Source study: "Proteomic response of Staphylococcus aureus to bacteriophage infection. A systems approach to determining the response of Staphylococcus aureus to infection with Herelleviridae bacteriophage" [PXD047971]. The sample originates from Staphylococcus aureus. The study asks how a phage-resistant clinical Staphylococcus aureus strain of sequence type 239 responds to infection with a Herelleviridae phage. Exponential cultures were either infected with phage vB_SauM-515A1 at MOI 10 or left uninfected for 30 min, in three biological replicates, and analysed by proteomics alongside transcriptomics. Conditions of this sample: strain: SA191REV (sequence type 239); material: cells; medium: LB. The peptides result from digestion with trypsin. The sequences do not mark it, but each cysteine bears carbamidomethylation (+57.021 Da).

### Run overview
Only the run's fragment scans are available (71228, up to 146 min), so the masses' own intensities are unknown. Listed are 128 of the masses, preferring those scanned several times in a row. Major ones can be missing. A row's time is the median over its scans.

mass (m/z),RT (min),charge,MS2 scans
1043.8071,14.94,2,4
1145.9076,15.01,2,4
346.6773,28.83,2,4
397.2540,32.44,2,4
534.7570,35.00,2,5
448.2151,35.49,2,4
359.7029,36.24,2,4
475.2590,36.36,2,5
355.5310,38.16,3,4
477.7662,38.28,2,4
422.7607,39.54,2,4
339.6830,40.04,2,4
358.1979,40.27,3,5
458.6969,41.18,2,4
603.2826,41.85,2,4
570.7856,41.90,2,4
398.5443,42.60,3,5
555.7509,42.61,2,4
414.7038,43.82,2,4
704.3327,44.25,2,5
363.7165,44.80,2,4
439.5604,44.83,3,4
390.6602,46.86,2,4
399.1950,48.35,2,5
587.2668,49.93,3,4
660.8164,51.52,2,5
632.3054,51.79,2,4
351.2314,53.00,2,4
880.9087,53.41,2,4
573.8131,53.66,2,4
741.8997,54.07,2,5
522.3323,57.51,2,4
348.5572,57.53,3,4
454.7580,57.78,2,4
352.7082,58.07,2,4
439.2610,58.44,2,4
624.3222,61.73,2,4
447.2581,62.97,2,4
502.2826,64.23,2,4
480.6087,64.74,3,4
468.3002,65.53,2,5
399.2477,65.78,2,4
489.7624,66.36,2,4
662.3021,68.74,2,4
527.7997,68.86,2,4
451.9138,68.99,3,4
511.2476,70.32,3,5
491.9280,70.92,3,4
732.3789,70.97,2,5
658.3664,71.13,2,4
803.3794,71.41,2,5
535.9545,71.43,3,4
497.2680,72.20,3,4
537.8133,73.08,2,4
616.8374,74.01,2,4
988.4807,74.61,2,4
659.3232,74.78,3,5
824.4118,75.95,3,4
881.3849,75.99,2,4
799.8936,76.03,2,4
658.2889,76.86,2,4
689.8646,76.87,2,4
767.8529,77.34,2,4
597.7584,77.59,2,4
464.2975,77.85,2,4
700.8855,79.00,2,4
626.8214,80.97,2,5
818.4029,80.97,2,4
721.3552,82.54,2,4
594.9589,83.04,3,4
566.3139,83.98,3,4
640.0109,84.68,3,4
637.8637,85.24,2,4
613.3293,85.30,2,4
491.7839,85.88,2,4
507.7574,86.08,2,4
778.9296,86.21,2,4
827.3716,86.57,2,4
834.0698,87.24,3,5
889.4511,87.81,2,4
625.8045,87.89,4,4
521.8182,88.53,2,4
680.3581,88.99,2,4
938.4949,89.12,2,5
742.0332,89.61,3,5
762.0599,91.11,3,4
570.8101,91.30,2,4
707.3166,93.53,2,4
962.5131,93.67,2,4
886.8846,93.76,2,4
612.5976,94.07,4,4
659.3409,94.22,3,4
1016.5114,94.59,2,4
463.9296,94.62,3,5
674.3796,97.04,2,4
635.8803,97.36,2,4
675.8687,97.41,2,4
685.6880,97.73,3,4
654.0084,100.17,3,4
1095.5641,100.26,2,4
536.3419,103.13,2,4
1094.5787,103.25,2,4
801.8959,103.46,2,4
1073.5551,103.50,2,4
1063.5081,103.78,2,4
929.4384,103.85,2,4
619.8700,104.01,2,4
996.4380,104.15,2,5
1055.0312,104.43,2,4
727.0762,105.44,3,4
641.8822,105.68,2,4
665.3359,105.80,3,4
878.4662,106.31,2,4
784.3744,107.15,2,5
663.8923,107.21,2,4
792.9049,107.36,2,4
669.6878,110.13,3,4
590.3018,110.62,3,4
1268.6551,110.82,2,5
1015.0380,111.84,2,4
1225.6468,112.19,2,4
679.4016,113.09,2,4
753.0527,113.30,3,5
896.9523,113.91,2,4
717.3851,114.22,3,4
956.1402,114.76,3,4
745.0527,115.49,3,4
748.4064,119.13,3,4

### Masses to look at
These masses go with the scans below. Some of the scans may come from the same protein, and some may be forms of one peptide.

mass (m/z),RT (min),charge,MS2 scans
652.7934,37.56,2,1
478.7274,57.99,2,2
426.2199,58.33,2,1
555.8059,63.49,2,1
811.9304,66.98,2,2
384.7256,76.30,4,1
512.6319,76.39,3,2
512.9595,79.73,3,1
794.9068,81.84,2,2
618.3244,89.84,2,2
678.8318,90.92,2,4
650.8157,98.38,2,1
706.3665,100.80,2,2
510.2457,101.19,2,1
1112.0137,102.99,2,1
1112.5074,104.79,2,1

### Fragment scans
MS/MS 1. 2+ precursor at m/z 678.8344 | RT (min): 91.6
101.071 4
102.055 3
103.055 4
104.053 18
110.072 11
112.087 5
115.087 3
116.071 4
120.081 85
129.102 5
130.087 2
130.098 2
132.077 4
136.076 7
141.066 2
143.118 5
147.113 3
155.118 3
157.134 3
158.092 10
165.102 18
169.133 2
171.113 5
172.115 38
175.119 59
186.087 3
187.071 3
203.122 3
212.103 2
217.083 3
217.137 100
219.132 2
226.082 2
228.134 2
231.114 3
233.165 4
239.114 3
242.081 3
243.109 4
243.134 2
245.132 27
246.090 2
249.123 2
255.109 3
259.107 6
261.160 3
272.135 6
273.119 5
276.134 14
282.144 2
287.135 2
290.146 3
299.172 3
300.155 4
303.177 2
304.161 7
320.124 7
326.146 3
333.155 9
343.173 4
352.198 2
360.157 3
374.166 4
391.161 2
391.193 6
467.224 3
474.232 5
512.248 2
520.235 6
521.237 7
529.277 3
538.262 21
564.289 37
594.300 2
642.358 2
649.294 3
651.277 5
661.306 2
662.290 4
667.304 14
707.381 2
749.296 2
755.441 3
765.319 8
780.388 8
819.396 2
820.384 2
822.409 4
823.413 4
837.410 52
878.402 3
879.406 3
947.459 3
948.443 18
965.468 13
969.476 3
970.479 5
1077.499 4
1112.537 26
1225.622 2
Candidate: MIFQGLEFTDR (secure)
Protein: Valine--tRNA ligase (valS, Q99TJ8)
Fragment ions: 101.071 imm. Q, 102.055 imm. E, 104.053 imm. M, 112.087 imm. R-NH3, 120.081 imm. F, 143.118 internal GL-CO, 158.092 y1-NH3, 171.113 internal GL, 175.119 y1, 186.087 internal QG, 217.083 internal TD, 217.137 a2, 231.114 internal FT-H2O, 233.165 internal IF-CO, 243.134 internal LE, 245.132 b2, 249.123 internal FT, 261.160 internal IF, 272.135 y2-H2O, 273.119 y2-NH3, 276.134 internal FQ, 282.144 internal GLE-H2O, 290.146 y2, 299.172 internal QGL, 300.155 internal GLE, 333.155 internal FQG, 374.166 y3-NH3, 391.193 y3, 474.232 y8-H2O^2+, 521.237 y4-NH3, 538.262 y4, 649.294 y5-H2O, 667.304 y5, 780.388 y6, 820.384 y7-NH3, 837.410 y7, 947.459 y8-H2O, 948.443 y8-NH3, 965.468 y8, 1112.537 y9, 1225.622 y10
Likely co-fragmented peptide: NQITHIDFLAINMSEER [z=3] - 243.109 b2, 304.161 y2, 520.235 y4, 594.300 b5, 651.277 y5, 707.381 b6, 765.319 y6, 822.409 b7, 878.402 y7, 969.476 b8

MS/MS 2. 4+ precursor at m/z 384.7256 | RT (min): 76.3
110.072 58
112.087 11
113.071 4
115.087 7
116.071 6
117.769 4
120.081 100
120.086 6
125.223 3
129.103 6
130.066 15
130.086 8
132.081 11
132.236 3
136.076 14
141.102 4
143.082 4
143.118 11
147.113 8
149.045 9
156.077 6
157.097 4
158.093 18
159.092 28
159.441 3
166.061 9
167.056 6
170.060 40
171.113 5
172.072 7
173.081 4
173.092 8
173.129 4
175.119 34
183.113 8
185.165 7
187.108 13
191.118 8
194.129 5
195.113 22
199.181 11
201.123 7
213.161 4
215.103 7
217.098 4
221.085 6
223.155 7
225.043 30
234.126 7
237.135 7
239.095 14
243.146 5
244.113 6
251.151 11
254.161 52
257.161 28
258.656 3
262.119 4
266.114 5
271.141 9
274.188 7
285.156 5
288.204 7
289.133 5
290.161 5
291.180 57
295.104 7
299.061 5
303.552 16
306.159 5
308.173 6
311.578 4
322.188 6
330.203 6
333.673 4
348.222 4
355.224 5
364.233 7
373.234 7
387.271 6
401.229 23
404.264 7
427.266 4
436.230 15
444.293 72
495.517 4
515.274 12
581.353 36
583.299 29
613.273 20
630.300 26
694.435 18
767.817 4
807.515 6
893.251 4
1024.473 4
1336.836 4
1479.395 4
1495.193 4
Candidate: RPFNDVLLHGLVR (secure)
Protein: Valine--tRNA ligase (valS, Q99TJ8)
Fragment ions: 110.072 imm. H, 112.087 imm. R-NH3, 120.081 imm. F, 143.118 internal GL-CO, 158.093 y1-NH3, 171.113 internal GL, 175.119 y1, 185.165 internal VL-CO, 187.108 internal DV-CO, 213.161 internal VL, 215.103 internal DV, 223.155 internal LH-CO, 234.126 internal FN-CO, 237.135 b2-NH3, 251.151 internal LH, 254.161 b2, 257.161 y2-NH3, 262.119 internal FN, 274.188 y2, 291.180 y5^2+, 308.173 internal LHG, 364.233 internal LLH, 373.234 a3, 387.271 y3, 401.229 b3, 404.264 y7^2+, 427.266 y4-NH3, 444.293 y4, 515.274 b4, 581.353 y5, 613.273 b5-NH3, 630.300 b5, 694.435 y6, 807.515 y7

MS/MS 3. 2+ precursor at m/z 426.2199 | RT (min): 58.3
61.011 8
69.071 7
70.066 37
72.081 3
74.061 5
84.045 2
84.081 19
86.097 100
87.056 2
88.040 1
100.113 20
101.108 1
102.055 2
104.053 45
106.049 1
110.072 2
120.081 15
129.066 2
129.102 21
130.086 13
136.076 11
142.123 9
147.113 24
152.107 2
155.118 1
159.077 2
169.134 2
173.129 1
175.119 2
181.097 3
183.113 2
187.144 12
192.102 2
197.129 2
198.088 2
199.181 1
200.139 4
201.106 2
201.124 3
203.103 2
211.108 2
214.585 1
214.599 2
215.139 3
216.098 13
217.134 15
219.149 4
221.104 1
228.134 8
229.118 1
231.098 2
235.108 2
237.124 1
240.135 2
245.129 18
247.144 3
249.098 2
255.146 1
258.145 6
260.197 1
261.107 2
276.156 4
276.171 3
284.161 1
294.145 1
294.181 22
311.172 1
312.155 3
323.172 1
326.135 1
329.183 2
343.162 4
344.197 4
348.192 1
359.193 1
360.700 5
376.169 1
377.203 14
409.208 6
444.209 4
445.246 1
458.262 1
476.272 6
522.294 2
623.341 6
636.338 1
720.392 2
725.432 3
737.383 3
Candidate: MPFVTEK (probable)
Protein: Valine--tRNA ligase (valS, Q99TJ8)
Fragment ions: 70.066 imm. P, 72.081 imm. V, 74.061 imm. T, 84.045 imm. E-H2O, 84.081 imm. K-NH3, 101.108 imm. K, 102.055 imm. E, 104.053 imm. M, 120.081 imm. F, 129.102 y1-H2O, 130.086 y1-NH3, 147.113 y1, 201.106 a2, 258.145 y2-H2O, 276.156 y2, 344.197 internal PFV, 348.192 internal FVT, 359.193 y3-H2O, 360.700 y6^2+, 376.169 b3, 377.203 y3, 445.246 internal PFVT, 458.262 y4-H2O, 476.272 y4, 623.341 y5, 720.392 y6

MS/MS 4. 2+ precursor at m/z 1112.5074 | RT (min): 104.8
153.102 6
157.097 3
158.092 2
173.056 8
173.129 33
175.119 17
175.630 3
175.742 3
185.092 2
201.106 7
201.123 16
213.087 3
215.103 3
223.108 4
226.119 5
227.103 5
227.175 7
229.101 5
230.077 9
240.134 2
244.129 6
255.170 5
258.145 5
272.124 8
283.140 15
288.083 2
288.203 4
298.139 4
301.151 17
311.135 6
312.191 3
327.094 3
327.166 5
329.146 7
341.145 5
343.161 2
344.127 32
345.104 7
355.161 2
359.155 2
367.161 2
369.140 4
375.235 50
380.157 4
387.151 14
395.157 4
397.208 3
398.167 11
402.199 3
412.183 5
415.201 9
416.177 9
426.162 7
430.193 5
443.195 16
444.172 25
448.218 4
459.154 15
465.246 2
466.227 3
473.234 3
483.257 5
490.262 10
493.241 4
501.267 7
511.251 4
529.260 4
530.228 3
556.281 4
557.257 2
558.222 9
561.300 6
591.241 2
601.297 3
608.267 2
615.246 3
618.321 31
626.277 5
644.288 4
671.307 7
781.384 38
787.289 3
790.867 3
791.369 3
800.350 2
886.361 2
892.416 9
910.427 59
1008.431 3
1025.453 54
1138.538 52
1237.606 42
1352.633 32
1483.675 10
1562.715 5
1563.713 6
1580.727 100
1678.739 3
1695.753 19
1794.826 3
Candidate: SLGN(+0.98)GVDPMDVIDEYGADSLR (secure)
Protein: Valine--tRNA ligase (valS, Q99TJ8)
Fragment ions: 157.097 internal GV, 158.092 y1-NH3, 173.056 internal GN(+0.98), 173.129 a2, 175.119 y1, 185.092 internal DP-CO, 201.106 internal PM-CO, 201.123 b2, 213.087 internal DP, 215.103 internal VD, 229.101 internal PM, 230.077 internal GN(+0.98)G, 240.134 b3-H2O, 258.145 b3, 272.124 internal N(+0.98)GV, 288.203 y2, 329.146 internal GN(+0.98)GV, 343.161 internal LGN(+0.98)G, 344.127 internal DPM, 355.161 b4-H2O, 375.235 y3, 387.151 internal N(+0.98)GVD, 402.199 a5, 412.183 b5-H2O, 430.193 b5, 443.195 internal VDPM, 459.154 internal DPMD, 473.234 y4-NH3, 490.262 y4, 501.267 a6, 511.251 b6-H2O, 529.260 b6, 556.281 internal PMDVI, 561.300 y5, 601.297 y6-NH3, 618.321 y6, 626.277 b7-H2O, 644.288 b7, 671.307 internal PMDVID, 781.384 y7, 790.867 y14^2+, 791.369 y14^2+ M+1, 892.416 y8-H2O, 910.427 y8, 1008.431 y9-NH3, 1025.453 y9, 1138.538 y10, 1237.606 y11, 1352.633 y12, 1483.675 y13, 1562.715 y14-H2O, 1563.713 y14-NH3, 1580.727 y14, 1678.739 y15-NH3, 1695.753 y15, 1794.826 y16

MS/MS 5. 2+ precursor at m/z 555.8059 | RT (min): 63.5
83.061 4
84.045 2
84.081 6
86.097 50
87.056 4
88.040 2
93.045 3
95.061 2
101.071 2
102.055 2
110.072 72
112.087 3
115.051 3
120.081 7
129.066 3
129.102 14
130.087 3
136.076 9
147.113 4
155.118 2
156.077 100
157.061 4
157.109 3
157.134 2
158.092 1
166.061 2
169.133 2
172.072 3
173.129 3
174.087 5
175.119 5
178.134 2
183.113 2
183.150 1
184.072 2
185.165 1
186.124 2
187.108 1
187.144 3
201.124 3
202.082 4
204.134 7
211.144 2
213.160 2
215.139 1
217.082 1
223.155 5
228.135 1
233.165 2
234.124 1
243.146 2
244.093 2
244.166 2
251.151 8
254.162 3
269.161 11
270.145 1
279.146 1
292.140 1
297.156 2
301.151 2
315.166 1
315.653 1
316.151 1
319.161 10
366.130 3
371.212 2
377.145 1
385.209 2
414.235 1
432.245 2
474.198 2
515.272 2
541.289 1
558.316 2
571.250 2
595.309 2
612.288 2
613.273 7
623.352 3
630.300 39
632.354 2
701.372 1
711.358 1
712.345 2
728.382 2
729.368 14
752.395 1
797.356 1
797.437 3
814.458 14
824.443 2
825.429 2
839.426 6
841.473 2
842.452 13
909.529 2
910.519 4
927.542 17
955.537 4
Relative to scan 2, this peptide measures about 425.28 Da lighter. Recurring here: scan 2's b2, b4 and b5. Shifted by that mass: that scan's y5 to 156.077 (y1 here), y6 to 269.161 (y2 here).
Candidate: RPFNDVLLH (secure)
Protein: Valine--tRNA ligase (valS, Q99TJ8)
Fragment ions: 86.097 imm. L/I, 87.056 imm. N, 88.040 imm. D, 110.072 imm. H, 112.087 imm. R-NH3, 120.081 imm. F, 156.077 y1, 185.165 internal VL-CO, 213.160 internal VL, 251.151 y2-H2O, 254.162 b2, 269.161 y2, 315.653 b5^2+, 377.145 internal FND, 474.198 internal PFND, 515.272 b4, 612.288 b5-H2O, 613.273 b5-NH3, 630.300 b5, 701.372 a6, 711.358 b6-H2O, 712.345 b6-NH3, 729.368 b6, 814.458 a7, 824.443 b7-H2O, 825.429 b7-NH3, 842.452 b7, 927.542 a8, 955.537 b8

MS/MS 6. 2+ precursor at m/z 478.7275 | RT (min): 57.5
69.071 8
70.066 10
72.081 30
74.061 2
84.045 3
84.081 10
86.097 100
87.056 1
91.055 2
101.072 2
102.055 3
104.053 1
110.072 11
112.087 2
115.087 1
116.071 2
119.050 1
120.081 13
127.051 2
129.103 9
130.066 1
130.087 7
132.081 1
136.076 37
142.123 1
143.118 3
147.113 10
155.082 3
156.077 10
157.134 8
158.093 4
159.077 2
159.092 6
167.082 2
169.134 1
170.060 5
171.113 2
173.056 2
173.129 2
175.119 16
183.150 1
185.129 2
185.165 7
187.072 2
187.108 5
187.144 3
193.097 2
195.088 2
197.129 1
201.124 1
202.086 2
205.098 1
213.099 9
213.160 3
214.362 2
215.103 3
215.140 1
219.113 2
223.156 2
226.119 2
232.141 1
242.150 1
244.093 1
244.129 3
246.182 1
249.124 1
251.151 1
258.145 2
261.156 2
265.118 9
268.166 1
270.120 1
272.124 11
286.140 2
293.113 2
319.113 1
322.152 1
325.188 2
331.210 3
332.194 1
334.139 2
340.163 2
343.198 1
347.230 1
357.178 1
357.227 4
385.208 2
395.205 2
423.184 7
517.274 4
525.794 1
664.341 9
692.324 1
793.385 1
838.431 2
Candidate: YEFGEVGR (secure)
Protein: Valine--tRNA ligase (valS, Q99TJ8)
Fragment ions: 72.081 imm. V, 84.045 imm. E-H2O, 102.055 imm. E, 112.087 imm. R-NH3, 120.081 imm. F, 136.076 imm. Y, 158.093 y1-NH3, 175.119 y1, 232.141 y2, 265.118 a2, 286.140 internal GEV, 293.113 b2, 331.210 y3, 334.139 internal EFG, 517.274 y5, 664.341 y6, 793.385 y7

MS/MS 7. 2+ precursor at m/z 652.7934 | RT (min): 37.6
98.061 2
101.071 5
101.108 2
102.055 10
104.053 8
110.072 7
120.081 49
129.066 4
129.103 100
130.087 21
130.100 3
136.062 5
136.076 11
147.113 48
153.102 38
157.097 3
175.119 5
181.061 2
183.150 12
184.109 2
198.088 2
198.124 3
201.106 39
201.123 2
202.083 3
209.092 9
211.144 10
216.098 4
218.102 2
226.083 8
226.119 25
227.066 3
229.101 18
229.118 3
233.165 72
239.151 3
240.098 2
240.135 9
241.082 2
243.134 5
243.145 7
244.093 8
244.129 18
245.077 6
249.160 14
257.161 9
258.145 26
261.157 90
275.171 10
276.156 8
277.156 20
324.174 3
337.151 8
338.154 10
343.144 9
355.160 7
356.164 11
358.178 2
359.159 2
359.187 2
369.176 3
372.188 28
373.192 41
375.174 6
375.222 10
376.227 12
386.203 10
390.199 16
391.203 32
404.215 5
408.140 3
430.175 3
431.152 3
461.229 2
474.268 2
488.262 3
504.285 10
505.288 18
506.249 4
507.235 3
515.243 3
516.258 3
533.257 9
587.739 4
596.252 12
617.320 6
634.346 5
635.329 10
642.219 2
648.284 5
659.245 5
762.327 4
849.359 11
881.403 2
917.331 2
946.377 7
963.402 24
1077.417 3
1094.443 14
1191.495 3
Candidate: IPMNSNDEEQK (secure)
Protein: Valine--tRNA ligase (valS, Q99TJ8)
Fragment ions: 101.071 imm. Q, 101.108 imm. K, 102.055 imm. E, 104.053 imm. M, 129.103 y1-H2O, 130.087 y1-NH3, 147.113 y1, 183.150 a2, 211.144 b2, 257.161 y2-H2O, 258.145 y2-NH3, 275.171 y2, 324.174 b3-H2O, 343.144 internal PMN, 386.203 y3-H2O, 404.215 y3, 430.175 internal PMNS, 431.152 internal NSND, 515.243 y4-H2O, 533.257 y4, 587.739 y10-NH3^2+, 596.252 y10^2+, 648.284 y5, 659.245 internal PMNSND, 762.327 y6, 849.359 y7, 946.377 y8-NH3, 963.402 y8, 1077.417 y9-NH3, 1094.443 y9, 1191.495 y10

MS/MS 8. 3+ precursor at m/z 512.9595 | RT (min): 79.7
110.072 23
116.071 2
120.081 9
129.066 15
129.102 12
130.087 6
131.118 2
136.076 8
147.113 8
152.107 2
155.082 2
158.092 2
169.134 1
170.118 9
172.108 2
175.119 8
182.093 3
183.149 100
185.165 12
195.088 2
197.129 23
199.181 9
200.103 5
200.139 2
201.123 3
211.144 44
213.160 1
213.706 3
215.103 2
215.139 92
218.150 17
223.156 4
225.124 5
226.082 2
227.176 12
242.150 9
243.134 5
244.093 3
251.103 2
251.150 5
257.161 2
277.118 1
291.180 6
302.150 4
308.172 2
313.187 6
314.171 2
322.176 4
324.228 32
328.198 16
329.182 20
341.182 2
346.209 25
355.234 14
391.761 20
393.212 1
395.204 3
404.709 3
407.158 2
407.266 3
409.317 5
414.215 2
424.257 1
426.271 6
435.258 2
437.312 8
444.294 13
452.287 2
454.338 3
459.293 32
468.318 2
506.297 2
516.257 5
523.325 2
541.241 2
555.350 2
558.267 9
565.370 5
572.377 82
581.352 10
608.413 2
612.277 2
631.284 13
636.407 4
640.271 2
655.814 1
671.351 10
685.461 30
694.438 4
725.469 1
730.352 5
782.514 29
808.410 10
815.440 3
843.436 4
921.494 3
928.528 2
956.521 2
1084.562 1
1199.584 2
Against scan 2, this peptide measures about 0.98 Da heavier. The peaks in common include that scan's y1, y4, y5, y5^2+ and y6. Moved by the same mass: scan 2's b4 to 516.257, b5 to 631.284.
Candidate: RPFN(+0.98)DVLLHGLVR (probable)
Protein: Valine--tRNA ligase (valS, Q99TJ8)
Fragment ions: 110.072 imm. H, 120.081 imm. F, 158.092 y1-NH3, 175.119 y1, 257.161 y2-NH3, 291.180 y5^2+, 444.294 y4, 516.257 b4, 581.352 y5, 631.284 b5, 694.438 y6, 730.352 b6, 815.440 a7, 843.436 b7, 928.528 a8, 956.521 b8

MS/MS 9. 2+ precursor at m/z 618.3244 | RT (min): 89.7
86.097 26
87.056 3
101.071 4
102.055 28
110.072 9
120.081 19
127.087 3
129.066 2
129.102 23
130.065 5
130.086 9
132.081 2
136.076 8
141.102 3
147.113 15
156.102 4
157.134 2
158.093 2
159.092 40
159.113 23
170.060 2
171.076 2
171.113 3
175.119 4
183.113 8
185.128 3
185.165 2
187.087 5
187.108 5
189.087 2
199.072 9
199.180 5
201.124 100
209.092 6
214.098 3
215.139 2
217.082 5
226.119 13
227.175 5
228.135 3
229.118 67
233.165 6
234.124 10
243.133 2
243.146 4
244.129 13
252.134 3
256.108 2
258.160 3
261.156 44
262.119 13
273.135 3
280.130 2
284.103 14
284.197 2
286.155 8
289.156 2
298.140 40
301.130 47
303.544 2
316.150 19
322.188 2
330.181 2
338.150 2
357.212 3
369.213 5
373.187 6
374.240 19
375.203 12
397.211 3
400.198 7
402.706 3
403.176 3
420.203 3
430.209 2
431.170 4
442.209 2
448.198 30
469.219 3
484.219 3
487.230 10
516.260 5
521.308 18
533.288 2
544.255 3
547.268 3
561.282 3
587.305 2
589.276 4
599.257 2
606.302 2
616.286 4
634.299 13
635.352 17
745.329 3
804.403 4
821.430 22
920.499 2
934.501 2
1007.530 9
Candidate: VESVWNFINK (secure)
Protein: Valine--tRNA ligase (valS, Q99TJ8)
Fragment ions: 86.097 imm. L/I, 87.056 imm. N, 102.055 imm. E, 120.081 imm. F, 129.102 y1-H2O, 130.086 y1-NH3, 147.113 y1, 159.092 imm. W, 159.113 internal SV-CO, 187.108 internal SV, 189.087 internal ES-CO, 199.072 internal ES-H2O, 201.124 a2, 217.082 internal ES, 228.135 internal IN, 229.118 b2, 234.124 internal NF-CO, 243.146 y2-H2O, 244.129 y2-NH3, 258.160 internal VW-CO, 261.156 y2, 262.119 internal NF, 273.135 internal WN-CO, 286.155 internal VW, 298.140 b3-H2O, 301.130 internal WN, 316.150 b3, 357.212 y3-NH3, 373.187 internal SVW, 374.240 y3, 375.203 internal NFI, 397.211 b4-H2O, 400.198 internal VWN, 402.706 y6-NH3^2+, 448.198 internal WNF, 487.230 internal SVWN, 521.308 y4, 547.268 internal VWNF, 561.282 internal WNFI, 635.352 y5, 804.403 y6-NH3, 821.430 y6, 920.499 y7, 1007.530 y8

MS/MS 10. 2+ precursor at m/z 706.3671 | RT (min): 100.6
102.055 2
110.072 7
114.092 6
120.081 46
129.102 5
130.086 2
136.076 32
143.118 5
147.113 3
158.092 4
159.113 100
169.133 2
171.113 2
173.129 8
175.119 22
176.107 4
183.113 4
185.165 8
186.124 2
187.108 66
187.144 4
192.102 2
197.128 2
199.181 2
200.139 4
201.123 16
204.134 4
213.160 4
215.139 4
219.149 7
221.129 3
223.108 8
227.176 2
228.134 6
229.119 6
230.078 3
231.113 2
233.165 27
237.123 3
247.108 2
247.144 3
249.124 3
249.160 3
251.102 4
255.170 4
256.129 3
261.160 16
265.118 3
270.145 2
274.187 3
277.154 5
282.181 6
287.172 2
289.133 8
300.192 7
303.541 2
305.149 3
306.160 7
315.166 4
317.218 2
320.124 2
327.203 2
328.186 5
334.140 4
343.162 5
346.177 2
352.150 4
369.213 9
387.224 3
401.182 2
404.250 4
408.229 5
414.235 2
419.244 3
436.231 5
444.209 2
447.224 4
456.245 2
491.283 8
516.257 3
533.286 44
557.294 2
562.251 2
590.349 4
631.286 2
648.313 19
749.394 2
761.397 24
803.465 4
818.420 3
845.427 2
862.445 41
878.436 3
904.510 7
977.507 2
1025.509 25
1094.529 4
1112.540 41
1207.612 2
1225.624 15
Candidate: SVLSYTLDNIMR (secure)
Protein: Valine--tRNA ligase (valS, Q99TJ8)
Fragment ions: 136.076 imm. Y, 158.092 y1-NH3, 159.113 a2, 173.129 internal LS-CO, 175.119 y1, 183.113 internal LS-H2O, 185.165 internal VL-CO, 187.108 b2, 187.144 internal TL-CO, 197.128 internal TL-H2O, 200.139 internal NI-CO, 201.123 internal LS, 213.160 internal VL, 215.139 internal TL, 223.108 internal SY-CO, 228.134 internal NI, 229.119 internal LD, 230.078 internal DN, 237.123 internal YT-CO, 247.108 internal YT-H2O, 251.102 internal SY, 265.118 internal YT, 282.181 b3-H2O, 289.133 y2-NH3, 300.192 b3, 306.160 y2, 334.140 internal SYT-H2O, 343.162 internal LDN, 352.150 internal SYT, 369.213 b4-H2O, 387.224 b4, 419.244 y3, 444.209 internal TLDN, 456.245 internal LDNI, 516.257 y4-NH3, 533.286 y4, 631.286 y5-NH3, 648.313 y5, 761.397 y6, 862.445 y7, 1025.509 y8, 1094.529 y9-H2O, 1112.540 y9, 1207.612 y10-H2O, 1225.624 y10
Likely co-fragmented peptide: FIFVTGGVVSSLGK [z=2] - 147.113 y1, 204.134 y2, 261.160 b2, 317.218 y3, 404.250 y4, 408.229 b3, 491.283 y5, 590.349 y6, 803.465 y9, 904.510 y10

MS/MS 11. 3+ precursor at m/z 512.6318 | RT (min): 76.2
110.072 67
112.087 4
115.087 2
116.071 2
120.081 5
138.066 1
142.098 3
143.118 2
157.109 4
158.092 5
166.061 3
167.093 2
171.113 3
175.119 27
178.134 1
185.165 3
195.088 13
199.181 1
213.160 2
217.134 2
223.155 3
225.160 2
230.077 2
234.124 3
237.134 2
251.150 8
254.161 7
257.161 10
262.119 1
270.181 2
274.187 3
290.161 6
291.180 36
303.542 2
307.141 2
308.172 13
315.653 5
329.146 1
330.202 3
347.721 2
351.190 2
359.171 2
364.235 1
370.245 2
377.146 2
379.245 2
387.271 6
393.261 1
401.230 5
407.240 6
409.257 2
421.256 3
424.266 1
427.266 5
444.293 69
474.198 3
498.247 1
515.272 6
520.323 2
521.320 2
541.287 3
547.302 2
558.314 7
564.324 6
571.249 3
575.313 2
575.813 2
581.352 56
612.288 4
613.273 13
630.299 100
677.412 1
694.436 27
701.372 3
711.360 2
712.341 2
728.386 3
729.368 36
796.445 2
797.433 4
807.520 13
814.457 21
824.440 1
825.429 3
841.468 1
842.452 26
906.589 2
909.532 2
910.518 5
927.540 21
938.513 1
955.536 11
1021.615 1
Same neutral mass as scan 2, in a different charge state and at about the same time. The peaks in common include that scan's y1, y2, y3, y4, y5, y5^2+, y6 and y7.
Candidate: RPFNDVLLHGLVR (secure)
Protein: Valine--tRNA ligase (valS, Q99TJ8)
Fragment ions: 110.072 imm. H, 112.087 imm. R-NH3, 120.081 imm. F, 143.118 internal GL-CO, 157.109 y1-H2O, 158.092 y1-NH3, 167.093 internal HG-CO, 171.113 internal GL, 175.119 y1, 185.165 internal VL-CO, 195.088 internal HG, 213.160 internal VL, 223.155 internal LH-CO, 230.077 internal ND, 234.124 internal FN-CO, 237.134 b2-NH3, 251.150 internal LH, 254.161 b2, 257.161 y2-NH3, 262.119 internal FN, 270.181 internal GLV, 274.187 y2, 291.180 y5^2+, 307.141 b5-NH3^2+, 308.172 internal LHG, 315.653 b5^2+, 329.146 internal NDV, 347.721 y6^2+, 359.171 internal PFN, 364.235 internal LLH, 370.245 y3-NH3, 377.146 internal FND, 387.271 y3, 401.230 b3, 407.240 internal HGLV, 421.256 internal LLHG, 427.266 y4-NH3, 444.293 y4, 474.198 internal PFND, 498.247 b4-NH3, 515.272 b4, 564.324 y5-NH3, 575.313 b10^2+, 575.813 b10^2+ M+1, 581.352 y5, 612.288 b5-H2O, 613.273 b5-NH3, 630.299 b5, 677.412 y6-NH3, 694.436 y6, 701.372 a6, 711.360 b6-H2O, 712.341 b6-NH3, 729.368 b6, 807.520 y7, 814.457 a7, 824.440 b7-H2O, 825.429 b7-NH3, 842.452 b7, 906.589 y8, 927.540 a8, 938.513 b8-NH3, 955.536 b8, 1021.615 y9

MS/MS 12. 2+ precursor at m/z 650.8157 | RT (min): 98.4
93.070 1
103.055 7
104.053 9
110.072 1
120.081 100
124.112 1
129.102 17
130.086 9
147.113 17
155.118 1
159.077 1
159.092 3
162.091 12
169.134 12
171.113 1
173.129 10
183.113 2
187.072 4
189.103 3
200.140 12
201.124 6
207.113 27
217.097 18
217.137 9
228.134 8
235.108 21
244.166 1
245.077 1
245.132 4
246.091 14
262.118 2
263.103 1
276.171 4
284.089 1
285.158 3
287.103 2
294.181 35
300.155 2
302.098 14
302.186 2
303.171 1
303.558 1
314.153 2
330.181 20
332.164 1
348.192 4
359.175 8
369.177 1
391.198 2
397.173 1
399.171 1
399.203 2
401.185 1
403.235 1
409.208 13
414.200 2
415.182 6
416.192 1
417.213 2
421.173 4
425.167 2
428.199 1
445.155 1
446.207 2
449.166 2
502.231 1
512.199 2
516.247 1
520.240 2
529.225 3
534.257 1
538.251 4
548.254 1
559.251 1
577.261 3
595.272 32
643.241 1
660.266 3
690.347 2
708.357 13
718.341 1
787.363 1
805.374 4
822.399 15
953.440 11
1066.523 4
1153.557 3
Candidate: FSLMNIGEDFK (secure)
Protein: Valine--tRNA ligase (valS, Q99TJ8)
Fragment ions: 104.053 imm. M, 120.081 imm. F, 129.102 y1-H2O, 130.086 y1-NH3, 147.113 y1, 159.077 internal GE-CO, 171.113 internal IG, 173.129 internal SL-CO, 183.113 internal SL-H2O, 187.072 internal GE, 200.140 internal NI-CO, 201.124 internal SL, 207.113 a2, 217.097 b2-H2O, 217.137 internal LM-CO, 228.134 internal NI, 235.108 b2, 245.077 internal ED, 245.132 internal LM, 246.091 internal MN, 263.103 internal DF, 276.171 y2-H2O, 284.089 internal GED-H2O, 285.158 internal NIG, 294.181 y2, 300.155 internal IGE, 302.098 internal GED, 314.153 internal SLM-H2O, 330.181 b3-H2O, 332.164 internal SLM, 348.192 b3, 359.175 internal LMN, 391.198 y3-H2O, 409.208 y3, 414.200 internal NIGE, 415.182 internal IGED, 446.207 internal SLMN, 449.166 internal GEDF, 520.240 y4-H2O, 538.251 y4, 577.261 y5-H2O, 595.272 y5, 690.347 y6-H2O, 708.357 y6, 805.374 y7-NH3, 822.399 y7, 953.440 y8, 1066.523 y9, 1153.557 y10

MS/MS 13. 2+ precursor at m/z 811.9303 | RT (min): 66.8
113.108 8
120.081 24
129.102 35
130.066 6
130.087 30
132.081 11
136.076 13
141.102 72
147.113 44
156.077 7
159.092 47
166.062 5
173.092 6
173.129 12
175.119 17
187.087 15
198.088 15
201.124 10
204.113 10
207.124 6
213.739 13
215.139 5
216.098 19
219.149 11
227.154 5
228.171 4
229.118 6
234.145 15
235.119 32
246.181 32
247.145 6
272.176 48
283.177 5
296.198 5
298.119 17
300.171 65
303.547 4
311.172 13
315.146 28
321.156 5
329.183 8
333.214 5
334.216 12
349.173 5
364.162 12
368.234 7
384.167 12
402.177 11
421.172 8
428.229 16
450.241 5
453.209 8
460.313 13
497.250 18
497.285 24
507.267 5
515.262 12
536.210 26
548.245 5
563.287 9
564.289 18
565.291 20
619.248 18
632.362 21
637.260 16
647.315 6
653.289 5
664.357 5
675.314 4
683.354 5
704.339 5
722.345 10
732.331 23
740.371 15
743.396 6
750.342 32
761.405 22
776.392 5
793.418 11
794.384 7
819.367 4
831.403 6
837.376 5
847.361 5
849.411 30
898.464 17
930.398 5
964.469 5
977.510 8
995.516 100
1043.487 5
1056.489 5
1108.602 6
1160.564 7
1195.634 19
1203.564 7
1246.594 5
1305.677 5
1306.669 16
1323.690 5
Candidate: IWQSLPHEGDTIVK (secure)
Protein: Valine--tRNA ligase (valS, Q99TJ8)
Fragment ions: 129.102 y1-H2O, 130.087 y1-NH3, 147.113 y1, 159.092 imm. W, 228.171 y2-H2O, 246.181 y2, 272.176 a2, 300.171 b2, 311.172 internal QSL-H2O, 329.183 internal QSL, 364.162 internal PHE, 384.167 internal WQS-H2O, 402.177 internal WQS, 428.229 b3, 460.313 y4, 497.250 b4-H2O, 515.262 b4, 536.210 internal PHEGD, 632.362 y6, 637.260 internal PHEGDT, 743.396 y7-H2O, 761.405 y7, 898.464 y8, 977.510 y9-H2O, 995.516 y9, 1108.602 y10, 1195.634 y11, 1246.594 b11-H2O, 1305.677 y12-H2O, 1306.669 y12-NH3, 1323.690 y12

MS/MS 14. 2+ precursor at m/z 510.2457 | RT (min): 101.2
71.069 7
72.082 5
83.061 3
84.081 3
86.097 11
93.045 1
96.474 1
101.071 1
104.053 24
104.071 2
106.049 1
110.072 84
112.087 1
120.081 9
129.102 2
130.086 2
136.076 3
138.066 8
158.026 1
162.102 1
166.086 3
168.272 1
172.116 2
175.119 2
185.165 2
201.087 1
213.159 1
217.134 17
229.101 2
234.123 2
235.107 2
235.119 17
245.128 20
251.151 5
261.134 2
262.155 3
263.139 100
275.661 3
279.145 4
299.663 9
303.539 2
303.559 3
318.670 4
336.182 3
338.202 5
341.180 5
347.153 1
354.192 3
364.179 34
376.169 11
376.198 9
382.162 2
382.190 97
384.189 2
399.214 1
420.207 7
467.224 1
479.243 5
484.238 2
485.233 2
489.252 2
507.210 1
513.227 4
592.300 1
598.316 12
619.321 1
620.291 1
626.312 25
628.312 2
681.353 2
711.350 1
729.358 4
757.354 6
Candidate: MLHPFMPF (secure)
Protein: Valine--tRNA ligase (valS, Q99TJ8)
Fragment ions: 86.097 imm. L/I, 104.053 imm. M, 110.072 imm. H, 120.081 imm. F, 166.086 y1, 217.134 a2, 229.101 internal MP, 235.119 internal HP, 245.128 b2, 251.151 internal LH, 263.139 y2, 354.192 a3, 364.179 b3-H2O, 376.169 y3-H2O, 382.190 b3, 479.243 b4, 513.227 internal HPFM, 598.316 a5, 626.312 b5, 729.358 a6, 757.354 b6

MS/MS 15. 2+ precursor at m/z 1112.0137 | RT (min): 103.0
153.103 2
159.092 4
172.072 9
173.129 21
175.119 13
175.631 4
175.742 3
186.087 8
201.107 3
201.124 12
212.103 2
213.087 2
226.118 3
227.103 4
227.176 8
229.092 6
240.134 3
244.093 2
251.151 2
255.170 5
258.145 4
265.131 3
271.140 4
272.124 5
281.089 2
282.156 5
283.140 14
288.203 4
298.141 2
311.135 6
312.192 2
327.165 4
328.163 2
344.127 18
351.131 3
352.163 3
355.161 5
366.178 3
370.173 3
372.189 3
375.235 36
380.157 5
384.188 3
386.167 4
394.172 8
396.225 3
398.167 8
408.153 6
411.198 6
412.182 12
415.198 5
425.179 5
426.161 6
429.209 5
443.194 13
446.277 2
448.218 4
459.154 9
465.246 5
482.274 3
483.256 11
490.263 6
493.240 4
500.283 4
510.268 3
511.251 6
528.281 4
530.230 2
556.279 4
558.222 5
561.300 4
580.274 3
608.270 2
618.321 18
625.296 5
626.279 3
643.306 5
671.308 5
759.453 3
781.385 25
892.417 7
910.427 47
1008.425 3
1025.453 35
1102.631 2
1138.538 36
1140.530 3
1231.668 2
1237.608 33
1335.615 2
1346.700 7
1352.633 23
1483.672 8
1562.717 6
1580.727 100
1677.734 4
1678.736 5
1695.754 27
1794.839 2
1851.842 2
Compared with scan 4, the neutral mass is about 0.99 Da lighter. Recurring here: that scan's y8, y9, y10, y11, y12, y13, y14 and y15. Shifted by that mass: that scan's b5 to 429.209, b6 to 528.281, b7 to 643.306.
Candidate: SLGNGVDPMDVIDEYGADSLR (secure)
Protein: Valine--tRNA ligase (valS, Q99TJ8)
Fragment ions: 172.072 internal GN, 173.129 a2, 175.119 y1, 201.124 b2, 213.087 internal DP, 229.092 internal GNG, 240.134 b3-H2O, 244.093 internal GAD, 258.145 b3, 271.140 internal NGV, 272.124 internal GVD, 288.203 y2, 328.163 internal GNGV, 344.127 internal DPM, 355.161 b4-NH3, 372.189 b4, 375.235 y3, 386.167 internal NGVD, 411.198 b5-H2O, 412.182 b5-NH3, 429.209 b5, 443.194 internal VDPM, 459.154 internal DPMD, 490.263 y4, 500.283 a6, 510.268 b6-H2O, 511.251 b6-NH3, 528.281 b6, 556.279 internal PMDVI, 561.300 y5, 618.321 y6, 625.296 b7-H2O, 626.279 b7-NH3, 643.306 b7, 671.308 internal PMDVID, 781.385 y7, 892.417 y8-H2O, 910.427 y8, 1008.425 y9-NH3, 1025.453 y9, 1138.538 y10, 1237.608 y11, 1335.615 y12-NH3, 1352.633 y12, 1483.672 y13, 1562.717 y14-H2O, 1580.727 y14, 1677.734 y15-H2O, 1678.736 y15-NH3, 1695.754 y15, 1851.842 y17

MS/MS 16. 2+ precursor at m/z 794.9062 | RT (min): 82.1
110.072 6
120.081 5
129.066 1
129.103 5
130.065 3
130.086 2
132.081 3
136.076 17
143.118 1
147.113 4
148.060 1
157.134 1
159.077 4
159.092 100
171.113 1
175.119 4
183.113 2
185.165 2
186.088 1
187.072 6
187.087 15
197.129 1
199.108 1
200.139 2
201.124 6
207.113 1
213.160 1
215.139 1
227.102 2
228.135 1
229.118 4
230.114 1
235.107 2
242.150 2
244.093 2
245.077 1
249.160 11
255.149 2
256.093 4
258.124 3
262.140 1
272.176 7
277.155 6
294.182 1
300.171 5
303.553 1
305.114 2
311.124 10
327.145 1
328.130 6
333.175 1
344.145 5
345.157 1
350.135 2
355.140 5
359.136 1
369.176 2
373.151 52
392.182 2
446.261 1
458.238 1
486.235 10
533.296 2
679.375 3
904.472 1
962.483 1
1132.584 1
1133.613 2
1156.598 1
Candidate: VEDIDLSGNLSLADK (probable)
Protein: Valine--tRNA ligase (valS, Q99TJ8)
Fragment ions: 129.103 y1-H2O, 130.086 y1-NH3, 147.113 y1, 201.124 a2, 229.118 b2, 262.140 y2, 333.175 y3, 344.145 b3, 446.261 y4, 533.296 y5, 904.472 y9, 1132.584 y11

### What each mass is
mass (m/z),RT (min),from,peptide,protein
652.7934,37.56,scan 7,IPMNSNDEEQK,valS
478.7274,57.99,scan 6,YEFGEVGR,valS
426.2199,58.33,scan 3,MPFVTEK,valS
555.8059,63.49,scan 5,RPFNDVLLH,valS
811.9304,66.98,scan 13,IWQSLPHEGDTIVK,valS
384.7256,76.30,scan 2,RPFNDVLLHGLVR,valS
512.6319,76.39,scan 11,RPFNDVLLHGLVR,valS
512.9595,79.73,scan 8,RPFN(+0.98)DVLLHGLVR,valS
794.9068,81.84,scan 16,VEDIDLSGNLSLADK,valS
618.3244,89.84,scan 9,VESVWNFINK,valS
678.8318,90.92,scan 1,MIFQGLEFTDR,valS
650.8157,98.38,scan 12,FSLMNIGEDFK,valS
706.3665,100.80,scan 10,SVLSYTLDNIMR,valS
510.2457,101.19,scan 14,MLHPFMPF,valS
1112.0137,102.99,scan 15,SLGNGVDPMDVIDEYGADSLR,valS
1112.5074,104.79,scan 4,SLGN(+0.98)GVDPMDVIDEYGADSLR,valS

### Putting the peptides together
- Scans 1, 2, 3, 4, 5, 6, 7, 8, 9, 10, 11, 12, 13, 14, 15 and 16: 13 peptides of Valine--tRNA ligase (valS, Q99TJ8). These scans cover residues 491-514, 524-544, 564-573, 580-605, 625-632, 652-662 and 667-704 of its 876 residues.